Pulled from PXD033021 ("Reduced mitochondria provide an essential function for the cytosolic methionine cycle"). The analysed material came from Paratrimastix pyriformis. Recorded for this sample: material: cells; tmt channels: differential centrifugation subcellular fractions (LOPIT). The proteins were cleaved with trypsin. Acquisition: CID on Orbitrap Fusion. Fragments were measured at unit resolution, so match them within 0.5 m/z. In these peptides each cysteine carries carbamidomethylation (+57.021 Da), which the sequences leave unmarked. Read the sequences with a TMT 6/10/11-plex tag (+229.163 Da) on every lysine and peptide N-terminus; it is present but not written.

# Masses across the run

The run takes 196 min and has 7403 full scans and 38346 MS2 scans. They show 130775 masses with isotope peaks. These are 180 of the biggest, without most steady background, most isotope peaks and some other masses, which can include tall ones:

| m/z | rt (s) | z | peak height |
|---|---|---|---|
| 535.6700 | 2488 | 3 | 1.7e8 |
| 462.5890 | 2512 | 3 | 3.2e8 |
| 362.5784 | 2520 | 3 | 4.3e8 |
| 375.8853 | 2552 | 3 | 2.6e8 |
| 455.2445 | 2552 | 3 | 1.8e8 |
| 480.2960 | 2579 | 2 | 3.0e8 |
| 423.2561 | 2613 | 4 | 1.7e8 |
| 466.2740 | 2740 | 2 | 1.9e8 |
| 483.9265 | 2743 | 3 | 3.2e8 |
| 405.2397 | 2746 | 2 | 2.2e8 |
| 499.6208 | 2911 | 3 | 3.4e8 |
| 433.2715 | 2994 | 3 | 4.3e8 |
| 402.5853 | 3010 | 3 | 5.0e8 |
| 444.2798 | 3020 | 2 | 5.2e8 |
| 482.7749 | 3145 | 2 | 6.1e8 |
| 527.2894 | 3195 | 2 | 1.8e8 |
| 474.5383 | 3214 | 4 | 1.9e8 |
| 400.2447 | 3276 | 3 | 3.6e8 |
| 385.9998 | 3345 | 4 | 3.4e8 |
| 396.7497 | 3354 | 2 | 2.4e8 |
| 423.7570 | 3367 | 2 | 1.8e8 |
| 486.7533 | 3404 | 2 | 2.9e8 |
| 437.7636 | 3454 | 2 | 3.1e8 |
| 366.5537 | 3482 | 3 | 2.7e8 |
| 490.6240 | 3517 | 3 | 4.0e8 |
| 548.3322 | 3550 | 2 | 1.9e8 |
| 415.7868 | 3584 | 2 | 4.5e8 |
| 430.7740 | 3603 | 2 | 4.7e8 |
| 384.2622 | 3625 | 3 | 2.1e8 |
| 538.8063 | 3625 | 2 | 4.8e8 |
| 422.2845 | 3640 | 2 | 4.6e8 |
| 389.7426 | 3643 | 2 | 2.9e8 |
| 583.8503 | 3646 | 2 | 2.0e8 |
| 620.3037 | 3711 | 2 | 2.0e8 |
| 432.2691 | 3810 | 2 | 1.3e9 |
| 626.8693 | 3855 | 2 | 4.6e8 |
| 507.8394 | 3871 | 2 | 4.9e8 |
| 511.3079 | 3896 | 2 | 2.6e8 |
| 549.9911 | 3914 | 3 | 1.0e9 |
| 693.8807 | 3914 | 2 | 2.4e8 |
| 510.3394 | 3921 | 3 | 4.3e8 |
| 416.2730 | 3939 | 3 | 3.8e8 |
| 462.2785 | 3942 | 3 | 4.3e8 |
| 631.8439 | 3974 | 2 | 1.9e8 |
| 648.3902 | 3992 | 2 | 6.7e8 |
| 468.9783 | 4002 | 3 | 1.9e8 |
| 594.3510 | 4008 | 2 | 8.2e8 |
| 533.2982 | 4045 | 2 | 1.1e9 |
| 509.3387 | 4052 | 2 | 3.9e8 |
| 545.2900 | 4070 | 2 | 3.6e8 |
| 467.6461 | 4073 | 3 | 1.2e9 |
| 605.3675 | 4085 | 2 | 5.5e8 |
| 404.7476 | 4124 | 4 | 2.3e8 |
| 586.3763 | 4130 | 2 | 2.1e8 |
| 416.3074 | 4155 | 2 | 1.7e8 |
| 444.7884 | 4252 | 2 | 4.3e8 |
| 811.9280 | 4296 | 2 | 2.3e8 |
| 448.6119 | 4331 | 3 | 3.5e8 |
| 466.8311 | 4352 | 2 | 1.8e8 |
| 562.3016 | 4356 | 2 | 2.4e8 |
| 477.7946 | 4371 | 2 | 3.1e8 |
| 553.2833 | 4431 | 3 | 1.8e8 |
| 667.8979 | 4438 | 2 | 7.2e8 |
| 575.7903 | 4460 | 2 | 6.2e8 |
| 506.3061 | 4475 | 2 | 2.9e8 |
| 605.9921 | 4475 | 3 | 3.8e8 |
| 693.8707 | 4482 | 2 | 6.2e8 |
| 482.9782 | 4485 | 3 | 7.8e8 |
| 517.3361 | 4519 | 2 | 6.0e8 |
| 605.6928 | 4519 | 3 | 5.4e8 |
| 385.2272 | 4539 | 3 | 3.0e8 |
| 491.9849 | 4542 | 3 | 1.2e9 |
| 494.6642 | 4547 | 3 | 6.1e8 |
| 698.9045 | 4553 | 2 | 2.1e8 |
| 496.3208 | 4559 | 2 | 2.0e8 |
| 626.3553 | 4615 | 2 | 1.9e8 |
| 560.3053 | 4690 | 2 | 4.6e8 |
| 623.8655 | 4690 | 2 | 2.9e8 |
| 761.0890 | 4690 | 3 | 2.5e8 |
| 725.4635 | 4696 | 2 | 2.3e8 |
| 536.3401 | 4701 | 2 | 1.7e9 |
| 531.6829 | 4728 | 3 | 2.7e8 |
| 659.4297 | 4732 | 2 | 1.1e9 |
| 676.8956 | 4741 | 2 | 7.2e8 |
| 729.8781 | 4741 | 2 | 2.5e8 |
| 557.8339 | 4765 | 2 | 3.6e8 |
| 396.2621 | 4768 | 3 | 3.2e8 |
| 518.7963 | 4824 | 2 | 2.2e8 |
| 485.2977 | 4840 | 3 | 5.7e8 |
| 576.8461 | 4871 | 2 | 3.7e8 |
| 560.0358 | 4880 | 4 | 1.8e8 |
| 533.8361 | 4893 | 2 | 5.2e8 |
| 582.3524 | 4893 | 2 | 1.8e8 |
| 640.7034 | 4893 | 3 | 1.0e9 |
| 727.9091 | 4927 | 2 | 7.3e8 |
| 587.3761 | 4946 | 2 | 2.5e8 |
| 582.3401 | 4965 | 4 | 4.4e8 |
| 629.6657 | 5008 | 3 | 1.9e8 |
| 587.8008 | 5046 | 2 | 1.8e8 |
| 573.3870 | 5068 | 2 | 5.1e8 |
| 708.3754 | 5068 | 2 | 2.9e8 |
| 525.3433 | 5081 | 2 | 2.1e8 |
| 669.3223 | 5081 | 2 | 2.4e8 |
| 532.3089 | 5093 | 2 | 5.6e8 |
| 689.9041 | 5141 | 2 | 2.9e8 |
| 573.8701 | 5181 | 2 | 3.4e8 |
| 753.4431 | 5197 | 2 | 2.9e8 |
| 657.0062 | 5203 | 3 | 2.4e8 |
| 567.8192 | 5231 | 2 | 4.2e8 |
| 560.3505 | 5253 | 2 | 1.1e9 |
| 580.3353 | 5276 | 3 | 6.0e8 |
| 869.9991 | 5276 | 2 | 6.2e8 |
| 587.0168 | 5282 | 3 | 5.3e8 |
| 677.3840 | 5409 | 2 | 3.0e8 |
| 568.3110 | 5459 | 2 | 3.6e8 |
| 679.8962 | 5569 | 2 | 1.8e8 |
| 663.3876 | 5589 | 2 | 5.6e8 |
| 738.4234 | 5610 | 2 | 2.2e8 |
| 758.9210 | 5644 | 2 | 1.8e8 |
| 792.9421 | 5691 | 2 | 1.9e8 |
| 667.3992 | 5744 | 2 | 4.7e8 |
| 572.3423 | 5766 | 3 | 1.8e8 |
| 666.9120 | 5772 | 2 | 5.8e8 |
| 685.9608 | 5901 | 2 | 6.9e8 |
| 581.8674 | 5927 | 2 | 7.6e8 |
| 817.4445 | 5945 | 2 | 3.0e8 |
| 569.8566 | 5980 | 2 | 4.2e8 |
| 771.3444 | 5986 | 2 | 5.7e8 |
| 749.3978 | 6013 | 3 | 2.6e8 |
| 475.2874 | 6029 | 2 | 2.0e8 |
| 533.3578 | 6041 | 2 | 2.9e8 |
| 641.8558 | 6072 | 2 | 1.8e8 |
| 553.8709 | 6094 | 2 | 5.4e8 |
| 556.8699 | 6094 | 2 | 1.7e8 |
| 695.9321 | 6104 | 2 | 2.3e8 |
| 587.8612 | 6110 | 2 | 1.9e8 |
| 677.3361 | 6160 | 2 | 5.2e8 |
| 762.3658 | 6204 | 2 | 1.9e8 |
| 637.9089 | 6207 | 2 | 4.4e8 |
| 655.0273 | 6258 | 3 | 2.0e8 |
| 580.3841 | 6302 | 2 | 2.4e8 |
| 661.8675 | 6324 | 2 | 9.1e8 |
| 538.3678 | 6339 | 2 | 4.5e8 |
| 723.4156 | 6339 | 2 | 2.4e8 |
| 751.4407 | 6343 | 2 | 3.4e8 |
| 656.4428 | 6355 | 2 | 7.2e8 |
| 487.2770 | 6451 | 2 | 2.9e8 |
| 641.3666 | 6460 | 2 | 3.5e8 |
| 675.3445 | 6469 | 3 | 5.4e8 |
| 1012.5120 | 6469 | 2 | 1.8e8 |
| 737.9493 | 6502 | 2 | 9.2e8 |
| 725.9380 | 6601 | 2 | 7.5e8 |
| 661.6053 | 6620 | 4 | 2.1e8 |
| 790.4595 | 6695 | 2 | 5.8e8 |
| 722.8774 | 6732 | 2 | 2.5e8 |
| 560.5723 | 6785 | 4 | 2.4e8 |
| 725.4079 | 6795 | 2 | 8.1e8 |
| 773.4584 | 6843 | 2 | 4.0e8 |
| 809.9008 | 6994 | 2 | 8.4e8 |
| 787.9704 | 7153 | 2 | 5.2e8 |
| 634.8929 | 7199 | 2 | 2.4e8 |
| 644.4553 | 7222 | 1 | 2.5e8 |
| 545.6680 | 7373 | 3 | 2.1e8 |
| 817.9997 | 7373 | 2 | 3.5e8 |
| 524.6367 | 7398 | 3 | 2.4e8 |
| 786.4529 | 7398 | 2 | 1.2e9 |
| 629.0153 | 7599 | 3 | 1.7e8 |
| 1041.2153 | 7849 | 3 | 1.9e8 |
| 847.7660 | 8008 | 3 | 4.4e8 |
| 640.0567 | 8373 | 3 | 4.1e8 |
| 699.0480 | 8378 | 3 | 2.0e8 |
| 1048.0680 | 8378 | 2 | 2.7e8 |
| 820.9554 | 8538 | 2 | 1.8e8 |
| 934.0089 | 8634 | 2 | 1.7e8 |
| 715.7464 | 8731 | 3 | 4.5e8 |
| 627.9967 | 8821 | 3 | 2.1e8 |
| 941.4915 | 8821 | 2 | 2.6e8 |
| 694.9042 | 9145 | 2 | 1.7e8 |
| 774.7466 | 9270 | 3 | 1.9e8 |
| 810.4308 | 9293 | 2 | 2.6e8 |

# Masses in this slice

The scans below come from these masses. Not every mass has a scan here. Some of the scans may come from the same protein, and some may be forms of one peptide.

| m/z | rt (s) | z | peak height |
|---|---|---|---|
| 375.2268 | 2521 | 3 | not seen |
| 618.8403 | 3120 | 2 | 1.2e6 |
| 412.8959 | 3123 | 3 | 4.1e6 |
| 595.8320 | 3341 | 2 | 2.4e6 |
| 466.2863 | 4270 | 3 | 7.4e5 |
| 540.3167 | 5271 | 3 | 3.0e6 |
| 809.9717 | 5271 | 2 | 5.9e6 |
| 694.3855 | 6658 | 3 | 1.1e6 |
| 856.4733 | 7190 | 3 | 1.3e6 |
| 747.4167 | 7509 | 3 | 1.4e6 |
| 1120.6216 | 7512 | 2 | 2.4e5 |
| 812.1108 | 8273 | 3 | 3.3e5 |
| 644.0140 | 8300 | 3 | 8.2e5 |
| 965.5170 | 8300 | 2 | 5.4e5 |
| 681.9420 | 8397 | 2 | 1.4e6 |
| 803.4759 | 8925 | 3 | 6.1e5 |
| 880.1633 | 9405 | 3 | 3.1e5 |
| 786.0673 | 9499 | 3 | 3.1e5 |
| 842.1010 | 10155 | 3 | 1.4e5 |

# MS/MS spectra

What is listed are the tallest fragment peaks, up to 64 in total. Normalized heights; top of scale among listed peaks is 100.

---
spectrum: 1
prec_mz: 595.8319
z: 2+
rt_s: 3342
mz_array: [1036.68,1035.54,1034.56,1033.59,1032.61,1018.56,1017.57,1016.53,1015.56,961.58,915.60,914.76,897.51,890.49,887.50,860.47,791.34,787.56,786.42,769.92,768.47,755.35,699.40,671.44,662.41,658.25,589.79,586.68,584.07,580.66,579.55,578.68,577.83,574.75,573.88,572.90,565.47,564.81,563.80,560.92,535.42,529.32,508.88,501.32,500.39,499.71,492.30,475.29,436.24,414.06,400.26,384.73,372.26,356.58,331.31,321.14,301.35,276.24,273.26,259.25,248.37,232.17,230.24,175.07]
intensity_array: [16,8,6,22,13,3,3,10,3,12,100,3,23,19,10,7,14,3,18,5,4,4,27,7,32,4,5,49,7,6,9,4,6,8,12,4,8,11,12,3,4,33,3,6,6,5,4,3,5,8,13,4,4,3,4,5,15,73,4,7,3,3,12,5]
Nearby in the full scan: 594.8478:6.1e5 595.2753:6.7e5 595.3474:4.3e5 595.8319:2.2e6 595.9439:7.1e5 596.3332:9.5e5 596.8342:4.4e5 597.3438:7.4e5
Assignment: AVEGISETR
Confidence: very strong
Source protein: Alpha-1,6-mannosyl-glycoprotein 2-beta-N-acetylglucosaminyltransferase (PAPYR_3117, A0ABQ8US04)
Fragment assignments: 175.07 is y1+, 259.25 is y2-NH3+, 273.26 is a1+, 276.24 is y2+, 301.35 is b1+, 372.26 is a2+, 400.26 is b2+, 475.29 is y4-NH3+, 492.30 is y4+, 529.32 is b3+, 586.68 is parent-H2O++, 662.41 is y6+, 671.44 is a5+, 699.40 is b5+, 768.47 is b6-H2O+, 786.42 is b6+, 787.56 is b6+ 13C, 791.34 is y7+, 887.50 is a7+, 890.49 is y8+, 897.51 is b7-H2O+, 915.60 is b7+, 1016.53 is b8+, 1017.57 is b8+ 13C

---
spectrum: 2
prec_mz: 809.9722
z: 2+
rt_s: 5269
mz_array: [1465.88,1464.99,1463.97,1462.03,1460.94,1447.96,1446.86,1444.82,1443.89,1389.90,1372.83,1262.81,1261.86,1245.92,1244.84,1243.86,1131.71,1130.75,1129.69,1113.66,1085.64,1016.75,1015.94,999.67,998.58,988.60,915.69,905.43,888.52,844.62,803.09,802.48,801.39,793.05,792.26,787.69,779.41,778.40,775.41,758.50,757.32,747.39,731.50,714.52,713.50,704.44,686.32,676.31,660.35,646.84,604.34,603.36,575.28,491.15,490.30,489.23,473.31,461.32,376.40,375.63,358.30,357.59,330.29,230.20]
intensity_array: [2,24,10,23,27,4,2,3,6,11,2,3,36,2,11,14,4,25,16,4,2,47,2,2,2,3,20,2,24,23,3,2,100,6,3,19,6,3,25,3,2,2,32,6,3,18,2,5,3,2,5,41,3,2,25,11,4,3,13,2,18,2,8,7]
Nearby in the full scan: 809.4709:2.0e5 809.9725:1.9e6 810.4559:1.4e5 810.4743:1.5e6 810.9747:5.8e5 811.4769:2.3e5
Assignment: QMNTALQLNK
Confidence: very strong
Source protein: Cation-chloride cotransporter (PAPYR_3333, A0ABQ8US18)
Fragment assignments: 330.29 is a1+, 358.30 is b1+, 376.40 is y1+, 461.32 is a2+, 473.31 is y2-NH3+, 489.23 is b2+, 490.30 is y2+, 491.15 is y2+ 13C, 575.28 is a3+, 603.36 is b3+, 604.34 is b3+ 13C, 704.44 is b4+, 713.50 is y4-H2O+, 714.52 is y4-NH3+, 731.50 is y4+, 747.39 is a5+, 757.32 is b5-H2O+, 758.50 is b5-NH3+, 775.41 is b5+, 801.39 is parent-H2O++, 844.62 is y5+, 888.52 is b6+, 915.69 is y6+, 988.60 is a7+, 998.58 is b7-H2O+, 1016.75 is y7+, 1113.66 is y8-NH3+, 1129.69 is b8+, 1130.75 is y8+, 1131.71 is y8+ 13C, 1243.86 is b9+ or y9-H2O+, 1261.86 is y9+, 1262.81 is y9+ 13C

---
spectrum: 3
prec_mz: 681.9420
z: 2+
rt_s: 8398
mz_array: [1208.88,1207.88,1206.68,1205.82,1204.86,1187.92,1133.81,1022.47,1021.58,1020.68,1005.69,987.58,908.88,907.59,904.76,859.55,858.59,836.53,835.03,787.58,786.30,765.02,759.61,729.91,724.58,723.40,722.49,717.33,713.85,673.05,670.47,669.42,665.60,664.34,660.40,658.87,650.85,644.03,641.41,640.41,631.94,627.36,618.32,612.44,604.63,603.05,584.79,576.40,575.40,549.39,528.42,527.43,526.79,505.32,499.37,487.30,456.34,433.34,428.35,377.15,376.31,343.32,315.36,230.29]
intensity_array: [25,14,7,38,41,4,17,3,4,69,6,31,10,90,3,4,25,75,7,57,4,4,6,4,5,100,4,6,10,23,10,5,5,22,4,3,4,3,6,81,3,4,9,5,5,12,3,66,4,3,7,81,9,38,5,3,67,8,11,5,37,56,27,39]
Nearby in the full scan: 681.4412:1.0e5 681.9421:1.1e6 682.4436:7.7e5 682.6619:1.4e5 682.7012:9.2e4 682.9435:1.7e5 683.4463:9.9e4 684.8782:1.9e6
Assignment: LLALFAEK
Confidence: very strong
Source protein: cAMP-specific phosphodiesterase (PAPYR_2944, A0ABQ8UTM4)
Fragment assignments: 315.36 is a1+, 343.32 is b1+, 376.31 is y1+, 377.15 is y1+ 13C, 428.35 is a2+, 456.34 is b2+, 487.30 is y2-H2O+, 499.37 is a3+, 505.32 is y2+, 527.43 is b3+, 528.42 is b3+ 13C, 576.40 is y3+, 640.41 is b4+, 641.41 is b4+ 13C, 673.05 is parent-H2O++, 723.40 is y4+, 724.58 is y4+ 13C, 759.61 is a5+, 787.58 is b5+, 836.53 is y5+, 858.59 is b6+, 859.55 is b6+ 13C, 907.59 is y6+, 987.58 is b7+, 1020.68 is y7+, 1021.58 is y7+ 13C

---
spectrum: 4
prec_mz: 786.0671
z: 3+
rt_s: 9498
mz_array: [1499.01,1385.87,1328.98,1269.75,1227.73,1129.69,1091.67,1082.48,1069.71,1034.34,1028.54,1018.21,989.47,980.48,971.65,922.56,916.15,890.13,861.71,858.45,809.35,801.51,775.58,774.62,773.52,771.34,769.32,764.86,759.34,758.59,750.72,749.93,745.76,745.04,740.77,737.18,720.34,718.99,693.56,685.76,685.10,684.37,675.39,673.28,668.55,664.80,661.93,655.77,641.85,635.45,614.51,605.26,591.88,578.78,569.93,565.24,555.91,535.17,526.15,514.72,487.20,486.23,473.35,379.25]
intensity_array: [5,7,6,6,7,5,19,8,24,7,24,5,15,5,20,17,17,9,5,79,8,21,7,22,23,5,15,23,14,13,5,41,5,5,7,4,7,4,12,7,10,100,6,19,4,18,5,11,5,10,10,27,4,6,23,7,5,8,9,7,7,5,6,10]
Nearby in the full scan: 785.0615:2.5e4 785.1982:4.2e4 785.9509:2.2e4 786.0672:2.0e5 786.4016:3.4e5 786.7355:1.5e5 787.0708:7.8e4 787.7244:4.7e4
Assignment: FCVVSCSSATGESVTVLAPR
Confidence: weak
Source protein: Peptidyl-Asp metallopeptidase (PAPYR_9200, A0ABQ8U8Y9), if the peptide is right
Fragment assignments: 514.72 is y10++, 565.24 is y11++, 591.88 is y12-H2O++, 614.51 is b9++, 635.45 is y13-H2O++, 664.80 is b10++, 684.37 is b11-H2O++, 693.56 is b11++, 801.51 is b13++, 971.65 is y9+, 1028.54 is y10+, 1069.71 is b7+, 1091.67 is b19++, 1129.69 is y11+, 1227.73 is b9+, 1269.75 is y13-H2O+, 1385.87 is b11+

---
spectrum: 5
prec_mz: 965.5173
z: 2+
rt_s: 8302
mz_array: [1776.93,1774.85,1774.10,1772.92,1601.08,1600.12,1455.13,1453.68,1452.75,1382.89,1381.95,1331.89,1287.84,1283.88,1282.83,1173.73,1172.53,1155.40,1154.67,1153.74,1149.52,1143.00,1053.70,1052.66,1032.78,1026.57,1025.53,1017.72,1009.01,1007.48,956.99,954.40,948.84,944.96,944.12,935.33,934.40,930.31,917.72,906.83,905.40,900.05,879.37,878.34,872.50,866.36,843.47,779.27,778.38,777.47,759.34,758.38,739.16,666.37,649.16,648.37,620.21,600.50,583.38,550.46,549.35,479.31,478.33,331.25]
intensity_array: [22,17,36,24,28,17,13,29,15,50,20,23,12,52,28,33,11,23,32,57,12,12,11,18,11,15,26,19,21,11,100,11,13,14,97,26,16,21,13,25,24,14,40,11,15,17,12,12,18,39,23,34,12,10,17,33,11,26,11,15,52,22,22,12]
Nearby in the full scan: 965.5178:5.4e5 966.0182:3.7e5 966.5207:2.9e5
Assignment: TFAVETFFGTPTGGLR
Confidence: very strong
Source protein: Uncharacterized protein (PAPYR_1803, A0ABQ8URB5)
Fragment assignments: 331.25 is b1+, 478.33 is b2+, 549.35 is b3+, 550.46 is b3+ 13C, 583.38 is y6-NH3+, 600.50 is y6+, 648.37 is b4+, 758.38 is y8+, 777.47 is b5+, 778.38 is b5+ 13C, 878.34 is b6+, 905.40 is y9+, 956.99 is parent-H2O++, 1007.48 is b7-H2O+, 1025.53 is b7+, 1026.57 is b7+ 13C, 1052.66 is y10+, 1053.70 is y10+ 13C, 1153.74 is y11+, 1154.67 is y11+ 13C, 1172.53 is b8+, 1282.83 is y12+, 1381.95 is y13+, 1452.75 is y14+

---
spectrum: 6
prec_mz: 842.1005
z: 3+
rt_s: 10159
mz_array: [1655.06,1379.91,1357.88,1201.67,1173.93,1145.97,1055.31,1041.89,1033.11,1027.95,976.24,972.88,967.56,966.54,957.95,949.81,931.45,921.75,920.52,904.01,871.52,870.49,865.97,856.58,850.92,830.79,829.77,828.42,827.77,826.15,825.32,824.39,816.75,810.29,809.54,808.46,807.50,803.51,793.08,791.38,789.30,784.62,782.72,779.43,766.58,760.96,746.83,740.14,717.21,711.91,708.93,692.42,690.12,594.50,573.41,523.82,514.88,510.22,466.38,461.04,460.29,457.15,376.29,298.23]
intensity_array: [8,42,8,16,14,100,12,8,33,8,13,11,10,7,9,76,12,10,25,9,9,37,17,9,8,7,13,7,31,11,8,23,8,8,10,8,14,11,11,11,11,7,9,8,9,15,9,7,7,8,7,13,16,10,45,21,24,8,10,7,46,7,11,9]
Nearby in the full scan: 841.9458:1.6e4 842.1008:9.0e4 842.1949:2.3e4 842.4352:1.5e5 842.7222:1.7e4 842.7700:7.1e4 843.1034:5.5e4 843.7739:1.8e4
Assignment: VVFTDASPVPDPEAPAELPLAC
Confidence: strong
Source protein: Uncharacterized protein (PAPYR_1803, A0ABQ8URB5)
Fragment assignments: 460.29 is y4+, 573.41 is y5+, 791.38 is b5+, 827.77 is b14++, 870.49 is y8+, 871.52 is y8+ 13C, 949.81 is b7+, 966.54 is y19-H2O++, 967.56 is b17-H2O++, 1033.11 is b18++, 1145.97 is b9+, 1173.93 is b21++, 1357.88 is b11+, 1379.91 is y13+, 1655.06 is b14+

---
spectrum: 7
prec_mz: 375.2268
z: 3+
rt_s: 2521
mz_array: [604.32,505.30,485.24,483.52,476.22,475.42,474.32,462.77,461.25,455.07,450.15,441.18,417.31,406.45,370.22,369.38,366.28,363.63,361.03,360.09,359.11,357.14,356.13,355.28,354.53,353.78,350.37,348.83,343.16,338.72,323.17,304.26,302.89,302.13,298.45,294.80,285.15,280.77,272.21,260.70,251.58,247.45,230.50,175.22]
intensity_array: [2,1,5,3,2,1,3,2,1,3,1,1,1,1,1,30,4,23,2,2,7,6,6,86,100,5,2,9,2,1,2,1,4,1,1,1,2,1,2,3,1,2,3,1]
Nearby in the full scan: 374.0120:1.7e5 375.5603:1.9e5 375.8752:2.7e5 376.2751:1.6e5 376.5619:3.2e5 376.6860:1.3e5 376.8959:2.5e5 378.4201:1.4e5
Assignment: unidentified

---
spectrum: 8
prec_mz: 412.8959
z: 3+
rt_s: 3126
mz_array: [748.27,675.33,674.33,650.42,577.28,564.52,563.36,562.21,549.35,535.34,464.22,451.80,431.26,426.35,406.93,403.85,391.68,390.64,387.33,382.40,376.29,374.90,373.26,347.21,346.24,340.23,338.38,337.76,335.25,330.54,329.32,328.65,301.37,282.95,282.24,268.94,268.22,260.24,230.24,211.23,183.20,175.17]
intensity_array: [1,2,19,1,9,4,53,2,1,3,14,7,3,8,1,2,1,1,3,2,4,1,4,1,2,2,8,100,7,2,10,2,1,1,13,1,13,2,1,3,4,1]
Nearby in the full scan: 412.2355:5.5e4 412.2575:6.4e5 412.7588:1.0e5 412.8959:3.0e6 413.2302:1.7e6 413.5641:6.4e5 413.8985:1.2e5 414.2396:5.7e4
Assignment: VPHPLECR
Confidence: very strong
Source protein: Ubiquitin-like domain-containing protein (PAPYR_9788, A0ABQ8U7K2)
Fragment assignments: 282.24 is b3++, 329.32 is b1+, 335.25 is y2+, 337.76 is y5++, 387.33 is b5++, 426.35 is b2+, 451.80 is b6++, 464.22 is y3+, 535.34 is a3+, 563.36 is b3+, 564.52 is b3+ 13C, 577.28 is y4+, 674.33 is y5+, 675.33 is y5+ 13C

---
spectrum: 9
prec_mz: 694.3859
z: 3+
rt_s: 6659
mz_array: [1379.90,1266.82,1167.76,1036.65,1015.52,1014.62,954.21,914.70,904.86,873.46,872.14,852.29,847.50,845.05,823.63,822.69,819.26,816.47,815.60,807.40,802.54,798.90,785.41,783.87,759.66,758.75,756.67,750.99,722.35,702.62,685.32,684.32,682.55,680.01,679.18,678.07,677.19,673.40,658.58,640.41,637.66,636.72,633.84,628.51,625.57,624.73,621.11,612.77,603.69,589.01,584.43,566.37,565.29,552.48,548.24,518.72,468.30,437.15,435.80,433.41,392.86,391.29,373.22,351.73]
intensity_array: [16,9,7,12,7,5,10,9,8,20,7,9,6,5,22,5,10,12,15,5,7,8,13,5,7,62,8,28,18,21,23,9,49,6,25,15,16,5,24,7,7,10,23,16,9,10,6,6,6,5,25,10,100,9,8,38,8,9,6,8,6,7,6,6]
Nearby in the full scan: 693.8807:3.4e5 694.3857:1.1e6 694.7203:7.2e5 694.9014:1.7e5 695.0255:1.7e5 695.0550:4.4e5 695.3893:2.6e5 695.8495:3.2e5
Assignment: AASLTEAYMVIHPPPVR
Confidence: very strong
Source protein: Ubiquitin-like domain-containing protein (PAPYR_9788, A0ABQ8U7K2)
Fragment assignments: 351.73 is y6++, 468.30 is y4+, 518.72 is b8++, 565.29 is y5+, 566.37 is y5+ 13C, 584.43 is b9++, 633.84 is b10++, 640.41 is y11++, 673.40 is b5+, 702.62 is y6+, 758.75 is b12++, 802.54 is b6+, 807.40 is b13++, 815.60 is y7+, 873.46 is b7+, 904.86 is b15++, 914.70 is y8+, 954.21 is b16++, 1036.65 is b8+, 1167.76 is b9+, 1266.82 is b10+, 1379.90 is b11+

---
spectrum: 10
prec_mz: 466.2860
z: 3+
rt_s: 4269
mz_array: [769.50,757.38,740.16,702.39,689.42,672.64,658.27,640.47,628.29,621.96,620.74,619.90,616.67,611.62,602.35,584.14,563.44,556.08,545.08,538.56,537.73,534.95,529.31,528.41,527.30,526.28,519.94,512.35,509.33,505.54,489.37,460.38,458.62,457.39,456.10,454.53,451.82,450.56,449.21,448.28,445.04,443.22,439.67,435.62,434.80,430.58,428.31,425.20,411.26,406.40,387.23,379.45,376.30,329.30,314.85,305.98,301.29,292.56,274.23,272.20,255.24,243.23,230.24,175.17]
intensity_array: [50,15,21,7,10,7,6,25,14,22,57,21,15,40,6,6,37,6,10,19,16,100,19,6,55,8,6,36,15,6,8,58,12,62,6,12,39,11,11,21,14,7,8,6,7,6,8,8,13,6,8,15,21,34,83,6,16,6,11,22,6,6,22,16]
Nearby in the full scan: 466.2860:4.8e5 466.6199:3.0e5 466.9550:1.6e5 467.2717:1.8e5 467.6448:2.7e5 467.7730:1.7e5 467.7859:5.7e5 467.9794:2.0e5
Assignment: VPTIEVTRPR
Confidence: strong
Source protein: Peptidyl-Asp metallopeptidase (PAPYR_9200, A0ABQ8U8Y9)
Fragment assignments: 175.17 is y1+, 272.20 is y2+, 301.29 is a1+, 314.85 is y5++, 329.30 is b1+, 376.30 is b5-H2O++, 379.45 is y6++, 411.26 is y3-NH3+, 428.31 is y3+, 434.80 is b6++, 460.38 is parent-H2O+++, 509.33 is b3-H2O+, 512.35 is y4-NH3+, 527.30 is b3+, 528.41 is b3+ 13C, 529.31 is y4+, 534.95 is y9++, 563.44 is b8++, 628.29 is y5+, 640.47 is b4+, 757.38 is y6+, 769.50 is b5+

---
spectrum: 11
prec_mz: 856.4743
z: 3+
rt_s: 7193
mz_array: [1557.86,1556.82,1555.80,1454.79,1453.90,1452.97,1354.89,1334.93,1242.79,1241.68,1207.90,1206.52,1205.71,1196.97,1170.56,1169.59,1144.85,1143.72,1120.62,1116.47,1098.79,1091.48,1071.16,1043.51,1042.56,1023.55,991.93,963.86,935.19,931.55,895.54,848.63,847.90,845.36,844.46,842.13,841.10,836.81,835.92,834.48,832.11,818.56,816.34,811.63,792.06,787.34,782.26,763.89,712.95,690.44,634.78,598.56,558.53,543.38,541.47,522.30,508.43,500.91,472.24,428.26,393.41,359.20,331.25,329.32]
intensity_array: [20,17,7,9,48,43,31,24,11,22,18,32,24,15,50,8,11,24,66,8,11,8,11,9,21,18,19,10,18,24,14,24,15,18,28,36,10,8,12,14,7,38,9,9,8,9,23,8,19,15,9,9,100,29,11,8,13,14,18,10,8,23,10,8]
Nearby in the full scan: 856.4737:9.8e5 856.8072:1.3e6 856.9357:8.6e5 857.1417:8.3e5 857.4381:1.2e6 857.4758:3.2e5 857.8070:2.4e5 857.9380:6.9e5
Assignment: VVITSDRDPLVTGQTGLFTYR
Confidence: very strong
Source protein: Peptidyl-Asp metallopeptidase (PAPYR_9200, A0ABQ8U8Y9)
Fragment assignments: 329.32 is b1+, 428.26 is b2+, 500.91 is b7++, 541.47 is b3+, 558.53 is b8++, 712.95 is b11++, 763.89 is b12++, 792.06 is b13++, 844.46 is b6+, 845.36 is b6+ 13C, 935.19 is b16++, 963.86 is y17++, 991.93 is b17++, 1042.56 is y9+, 1043.51 is y9+ 13C, 1143.72 is y10+, 1144.85 is y10+ 13C, 1452.97 is y13+, 1453.90 is y13+ 13C

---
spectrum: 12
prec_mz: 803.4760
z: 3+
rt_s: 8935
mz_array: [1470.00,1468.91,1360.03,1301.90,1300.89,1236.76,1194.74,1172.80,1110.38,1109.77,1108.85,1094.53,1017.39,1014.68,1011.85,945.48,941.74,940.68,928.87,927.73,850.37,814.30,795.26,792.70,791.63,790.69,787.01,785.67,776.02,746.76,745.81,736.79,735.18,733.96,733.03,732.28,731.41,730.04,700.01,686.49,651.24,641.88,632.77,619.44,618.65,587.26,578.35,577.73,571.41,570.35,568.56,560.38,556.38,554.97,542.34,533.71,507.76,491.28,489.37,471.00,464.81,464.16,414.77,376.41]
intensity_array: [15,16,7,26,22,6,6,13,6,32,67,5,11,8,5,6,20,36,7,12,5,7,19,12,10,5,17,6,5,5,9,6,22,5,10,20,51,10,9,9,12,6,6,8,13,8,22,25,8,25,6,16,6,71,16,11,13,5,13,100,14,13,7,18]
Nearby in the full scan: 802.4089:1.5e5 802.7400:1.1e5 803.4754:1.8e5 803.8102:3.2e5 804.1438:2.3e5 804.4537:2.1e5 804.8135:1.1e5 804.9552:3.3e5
Assignment: QLFLPVSSAQPAPPWAIK
Confidence: very strong
Source protein: Alpha-1,6-mannosyl-glycoprotein 2-beta-N-acetylglucosaminyltransferase (PAPYR_3117, A0ABQ8US04)
Fragment assignments: 376.41 is y1+, 471.00 is y6++, 489.37 is y2+, 554.97 is y8++, 560.38 is y3+, 587.26 is b9++, 618.65 is b3+ or y9++, 641.88 is b10-H2O++, 651.24 is b10++, 731.41 is b4+, 732.28 is b4+ 13C, 735.18 is b12++, 927.73 is b6+, 928.87 is b6+ 13C, 940.68 is y6+, 941.74 is y6+ 13C, 1011.85 is y7+, 1014.68 is b7+, 1017.39 is b17++ or y17-H2O++, 1108.85 is y8+, 1109.77 is y8+ 13C, 1172.80 is b9+, 1236.76 is y9+, 1300.89 is b10+, 1468.91 is b12+, 1470.00 is b12+ 13C

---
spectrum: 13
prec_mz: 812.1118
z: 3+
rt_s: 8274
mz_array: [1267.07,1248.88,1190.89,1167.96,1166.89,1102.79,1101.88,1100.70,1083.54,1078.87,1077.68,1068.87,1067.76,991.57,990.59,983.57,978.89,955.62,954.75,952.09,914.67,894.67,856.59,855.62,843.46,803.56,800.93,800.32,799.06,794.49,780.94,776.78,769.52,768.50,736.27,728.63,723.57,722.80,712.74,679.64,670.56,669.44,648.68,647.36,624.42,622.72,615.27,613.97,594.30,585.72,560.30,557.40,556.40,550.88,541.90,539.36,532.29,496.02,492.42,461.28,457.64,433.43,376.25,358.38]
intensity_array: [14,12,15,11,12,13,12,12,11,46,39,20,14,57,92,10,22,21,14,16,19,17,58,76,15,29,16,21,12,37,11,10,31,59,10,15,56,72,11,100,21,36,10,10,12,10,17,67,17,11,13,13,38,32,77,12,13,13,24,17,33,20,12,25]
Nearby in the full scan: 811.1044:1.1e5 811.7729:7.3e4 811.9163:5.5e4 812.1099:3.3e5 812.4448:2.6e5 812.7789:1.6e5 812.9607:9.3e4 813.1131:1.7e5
Assignment: VQSALDASVSGLSPVFSVQTGR
Confidence: very strong
Source protein: Peptidyl-Asp metallopeptidase (PAPYR_9200, A0ABQ8U8Y9)
Fragment assignments: 461.28 is y4+, 496.02 is y9++, 539.36 is y10++, 560.30 is y5+, 613.97 is b11-H2O++, 615.27 is b4+ or y12-H2O++, 624.42 is y12++, 647.36 is y6+, 679.64 is b12++, 722.80 is b13++, 728.63 is b5+, 794.49 is y7+, 843.46 is b6+, 894.67 is b16++, 914.67 is b7+, 983.57 is b8-H2O+, 990.59 is y9+, 991.57 is y9+ 13C, 1077.68 is y10+, 1100.70 is b9+, 1190.89 is y11+

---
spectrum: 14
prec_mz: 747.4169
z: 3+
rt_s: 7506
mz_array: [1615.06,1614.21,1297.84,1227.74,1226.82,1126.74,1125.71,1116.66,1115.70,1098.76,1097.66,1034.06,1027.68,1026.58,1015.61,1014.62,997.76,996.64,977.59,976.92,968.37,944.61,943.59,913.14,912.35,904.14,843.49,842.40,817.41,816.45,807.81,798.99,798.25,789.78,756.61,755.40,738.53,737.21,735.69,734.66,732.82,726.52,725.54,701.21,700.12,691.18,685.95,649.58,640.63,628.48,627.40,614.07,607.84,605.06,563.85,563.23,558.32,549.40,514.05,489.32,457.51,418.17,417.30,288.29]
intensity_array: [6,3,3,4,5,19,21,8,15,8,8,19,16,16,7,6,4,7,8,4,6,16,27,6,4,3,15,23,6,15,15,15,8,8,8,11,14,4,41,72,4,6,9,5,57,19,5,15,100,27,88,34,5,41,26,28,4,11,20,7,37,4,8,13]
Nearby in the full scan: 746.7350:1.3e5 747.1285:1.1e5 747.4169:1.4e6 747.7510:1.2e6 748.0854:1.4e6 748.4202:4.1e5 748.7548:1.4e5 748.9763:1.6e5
Assignment: VTGVDDPLVTATSQPIEIR
Confidence: very strong
Source protein: Peptidyl-Asp metallopeptidase (PAPYR_9200, A0ABQ8U8Y9)
Fragment assignments: 288.29 is y2+, 417.30 is y3+, 457.51 is b7++, 549.40 is y10-H2O++, 563.23 is b9++, 605.06 is b10-H2O++, 607.84 is y11++, 614.07 is b10++, 627.40 is y5+, 628.48 is y5+ 13C, 640.63 is b11-H2O++, 649.58 is b11++, 691.18 is b12-H2O++, 700.12 is b12++, 734.66 is b13-H2O++, 755.40 is y6+, 807.81 is b14++, 816.45 is b6+, 817.41 is b6+ 13C, 842.40 is y7+, 843.49 is y7+ 13C, 943.59 is y8+, 944.61 is y8+ 13C, 976.92 is b17++, 996.64 is y9-H2O+, 997.76 is y9-H2O+ 13C, 1014.62 is y9+, 1026.58 is b8+, 1034.06 is b18++, 1115.70 is y10+, 1116.66 is y10+ 13C, 1125.71 is b9+, 1226.82 is b10+, 1227.74 is b10+ 13C, 1297.84 is b11+

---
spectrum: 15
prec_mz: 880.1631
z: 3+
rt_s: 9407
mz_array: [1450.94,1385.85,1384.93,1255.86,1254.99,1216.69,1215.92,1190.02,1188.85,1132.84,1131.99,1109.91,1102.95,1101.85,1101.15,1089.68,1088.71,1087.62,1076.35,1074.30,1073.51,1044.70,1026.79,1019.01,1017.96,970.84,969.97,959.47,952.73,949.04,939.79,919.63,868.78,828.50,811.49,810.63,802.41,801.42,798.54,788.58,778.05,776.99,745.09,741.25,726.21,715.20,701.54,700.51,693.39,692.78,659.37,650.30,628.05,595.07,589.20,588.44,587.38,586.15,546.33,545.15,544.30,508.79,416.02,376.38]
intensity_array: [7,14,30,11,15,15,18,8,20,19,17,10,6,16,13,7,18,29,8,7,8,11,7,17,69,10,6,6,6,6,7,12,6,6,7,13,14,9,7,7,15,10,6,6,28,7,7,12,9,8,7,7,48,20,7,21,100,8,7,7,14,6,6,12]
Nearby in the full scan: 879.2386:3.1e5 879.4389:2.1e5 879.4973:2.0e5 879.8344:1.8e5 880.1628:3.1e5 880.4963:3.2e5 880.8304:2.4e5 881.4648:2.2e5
Assignment: AGDEILMGATPVPIGWTIPNK
Confidence: very strong
Source protein: a variant or close relative of Peptidyl-Asp metallopeptidase (PAPYR_9200, A0ABQ8U8Y9)
Fragment assignments: 376.38 is y1+, 586.15 is b10-H2O++, 587.38 is y3+, 588.44 is y3+ 13C, 595.07 is b10++, 628.05 is y9++, 692.78 is b12++, 700.51 is y4+, 701.54 is y4+ 13C, 726.21 is y11++, 801.42 is y5+, 810.63 is b6-H2O+, 811.49 is b6-H2O+ 13C, 828.50 is b6+, 919.63 is b16++, 959.47 is b7+, 1017.96 is b18-H2O++, 1044.70 is y7+, 1087.62 is b9+, 1088.71 is b9+ 13C, 1188.85 is b10+, 1190.02 is b10+ 13C, 1254.99 is y9+, 1255.86 is y9+ 13C, 1384.93 is b12+, 1385.85 is b12+ 13C, 1450.94 is y11+

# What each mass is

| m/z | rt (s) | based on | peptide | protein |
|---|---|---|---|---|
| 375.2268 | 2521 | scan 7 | unassigned | - |
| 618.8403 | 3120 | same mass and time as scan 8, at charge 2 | VPHPLECR | Ubiquitin-like domain-containing protein (A0ABQ8U7K2) |
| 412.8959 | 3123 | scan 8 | VPHPLECR | Ubiquitin-like domain-containing protein (A0ABQ8U7K2) |
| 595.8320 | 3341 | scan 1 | AVEGISETR | Alpha-1,6-mannosyl-glycoprotein 2-beta-N-acetylglucosaminyltransferase (A0ABQ8US04) |
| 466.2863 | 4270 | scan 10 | VPTIEVTRPR | Peptidyl-Asp metallopeptidase (A0ABQ8U8Y9) |
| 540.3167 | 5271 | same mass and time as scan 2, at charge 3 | QMNTALQLNK | Cation-chloride cotransporter (A0ABQ8US18) |
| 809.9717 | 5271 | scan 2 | QMNTALQLNK | Cation-chloride cotransporter (A0ABQ8US18) |
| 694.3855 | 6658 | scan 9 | AASLTEAYMVIHPPPVR | Ubiquitin-like domain-containing protein (A0ABQ8U7K2) |
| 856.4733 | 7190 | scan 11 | VVITSDRDPLVTGQTGLFTYR | Peptidyl-Asp metallopeptidase (A0ABQ8U8Y9) |
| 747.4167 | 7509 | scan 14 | VTGVDDPLVTATSQPIEIR | Peptidyl-Asp metallopeptidase (A0ABQ8U8Y9) |
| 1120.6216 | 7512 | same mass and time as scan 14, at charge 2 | VTGVDDPLVTATSQPIEIR | Peptidyl-Asp metallopeptidase (A0ABQ8U8Y9) |
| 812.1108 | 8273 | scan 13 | VQSALDASVSGLSPVFSVQTGR | Peptidyl-Asp metallopeptidase (A0ABQ8U8Y9) |
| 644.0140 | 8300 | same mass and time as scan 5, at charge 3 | TFAVETFFGTPTGGLR | Uncharacterized protein (A0ABQ8URB5) |
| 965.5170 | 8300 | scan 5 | TFAVETFFGTPTGGLR | Uncharacterized protein (A0ABQ8URB5) |
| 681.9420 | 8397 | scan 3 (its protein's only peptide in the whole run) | LLALFAEK | cAMP-specific phosphodiesterase (A0ABQ8UTM4) (rests on one peptide) |
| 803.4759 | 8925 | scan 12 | QLFLPVSSAQPAPPWAIK | Alpha-1,6-mannosyl-glycoprotein 2-beta-N-acetylglucosaminyltransferase (A0ABQ8US04) |
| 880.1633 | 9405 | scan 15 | AGDEILMGATPVPIGWTIPNK | a variant or close relative of Peptidyl-Asp metallopeptidase (A0ABQ8U8Y9) |
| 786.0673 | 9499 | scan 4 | FCVVSCSSATGESVTVLAPR (uncertain) | Peptidyl-Asp metallopeptidase (A0ABQ8U8Y9), if the peptide is right |
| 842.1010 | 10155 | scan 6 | VVFTDASPVPDPEAPAELPLAC | Uncharacterized protein (A0ABQ8URB5) |

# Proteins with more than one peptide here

- Scans 1 and 12: 2 peptides of Alpha-1,6-mannosyl-glycoprotein 2-beta-N-acetylglucosaminyltransferase (PAPYR_3117, A0ABQ8US04). These scans cover residues 156-164 and 190-207 of its 420 residues.
- Scans 5 and 6: 2 peptides of Uncharacterized protein (PAPYR_1803, A0ABQ8URB5). These scans cover residues 1163-1184 and 1191-1206 of its 1780 residues.
- Scans 8 and 9: 2 peptides of Ubiquitin-like domain-containing protein (PAPYR_9788, A0ABQ8U7K2). These scans cover residues 136-152 and 334-341 of its 823 residues.
- Scans 10, 11, 13, 14 and 15: 5 peptides of Peptidyl-Asp metallopeptidase (PAPYR_9200, A0ABQ8U8Y9) or of its close relatives. Scan 4 may belong here too.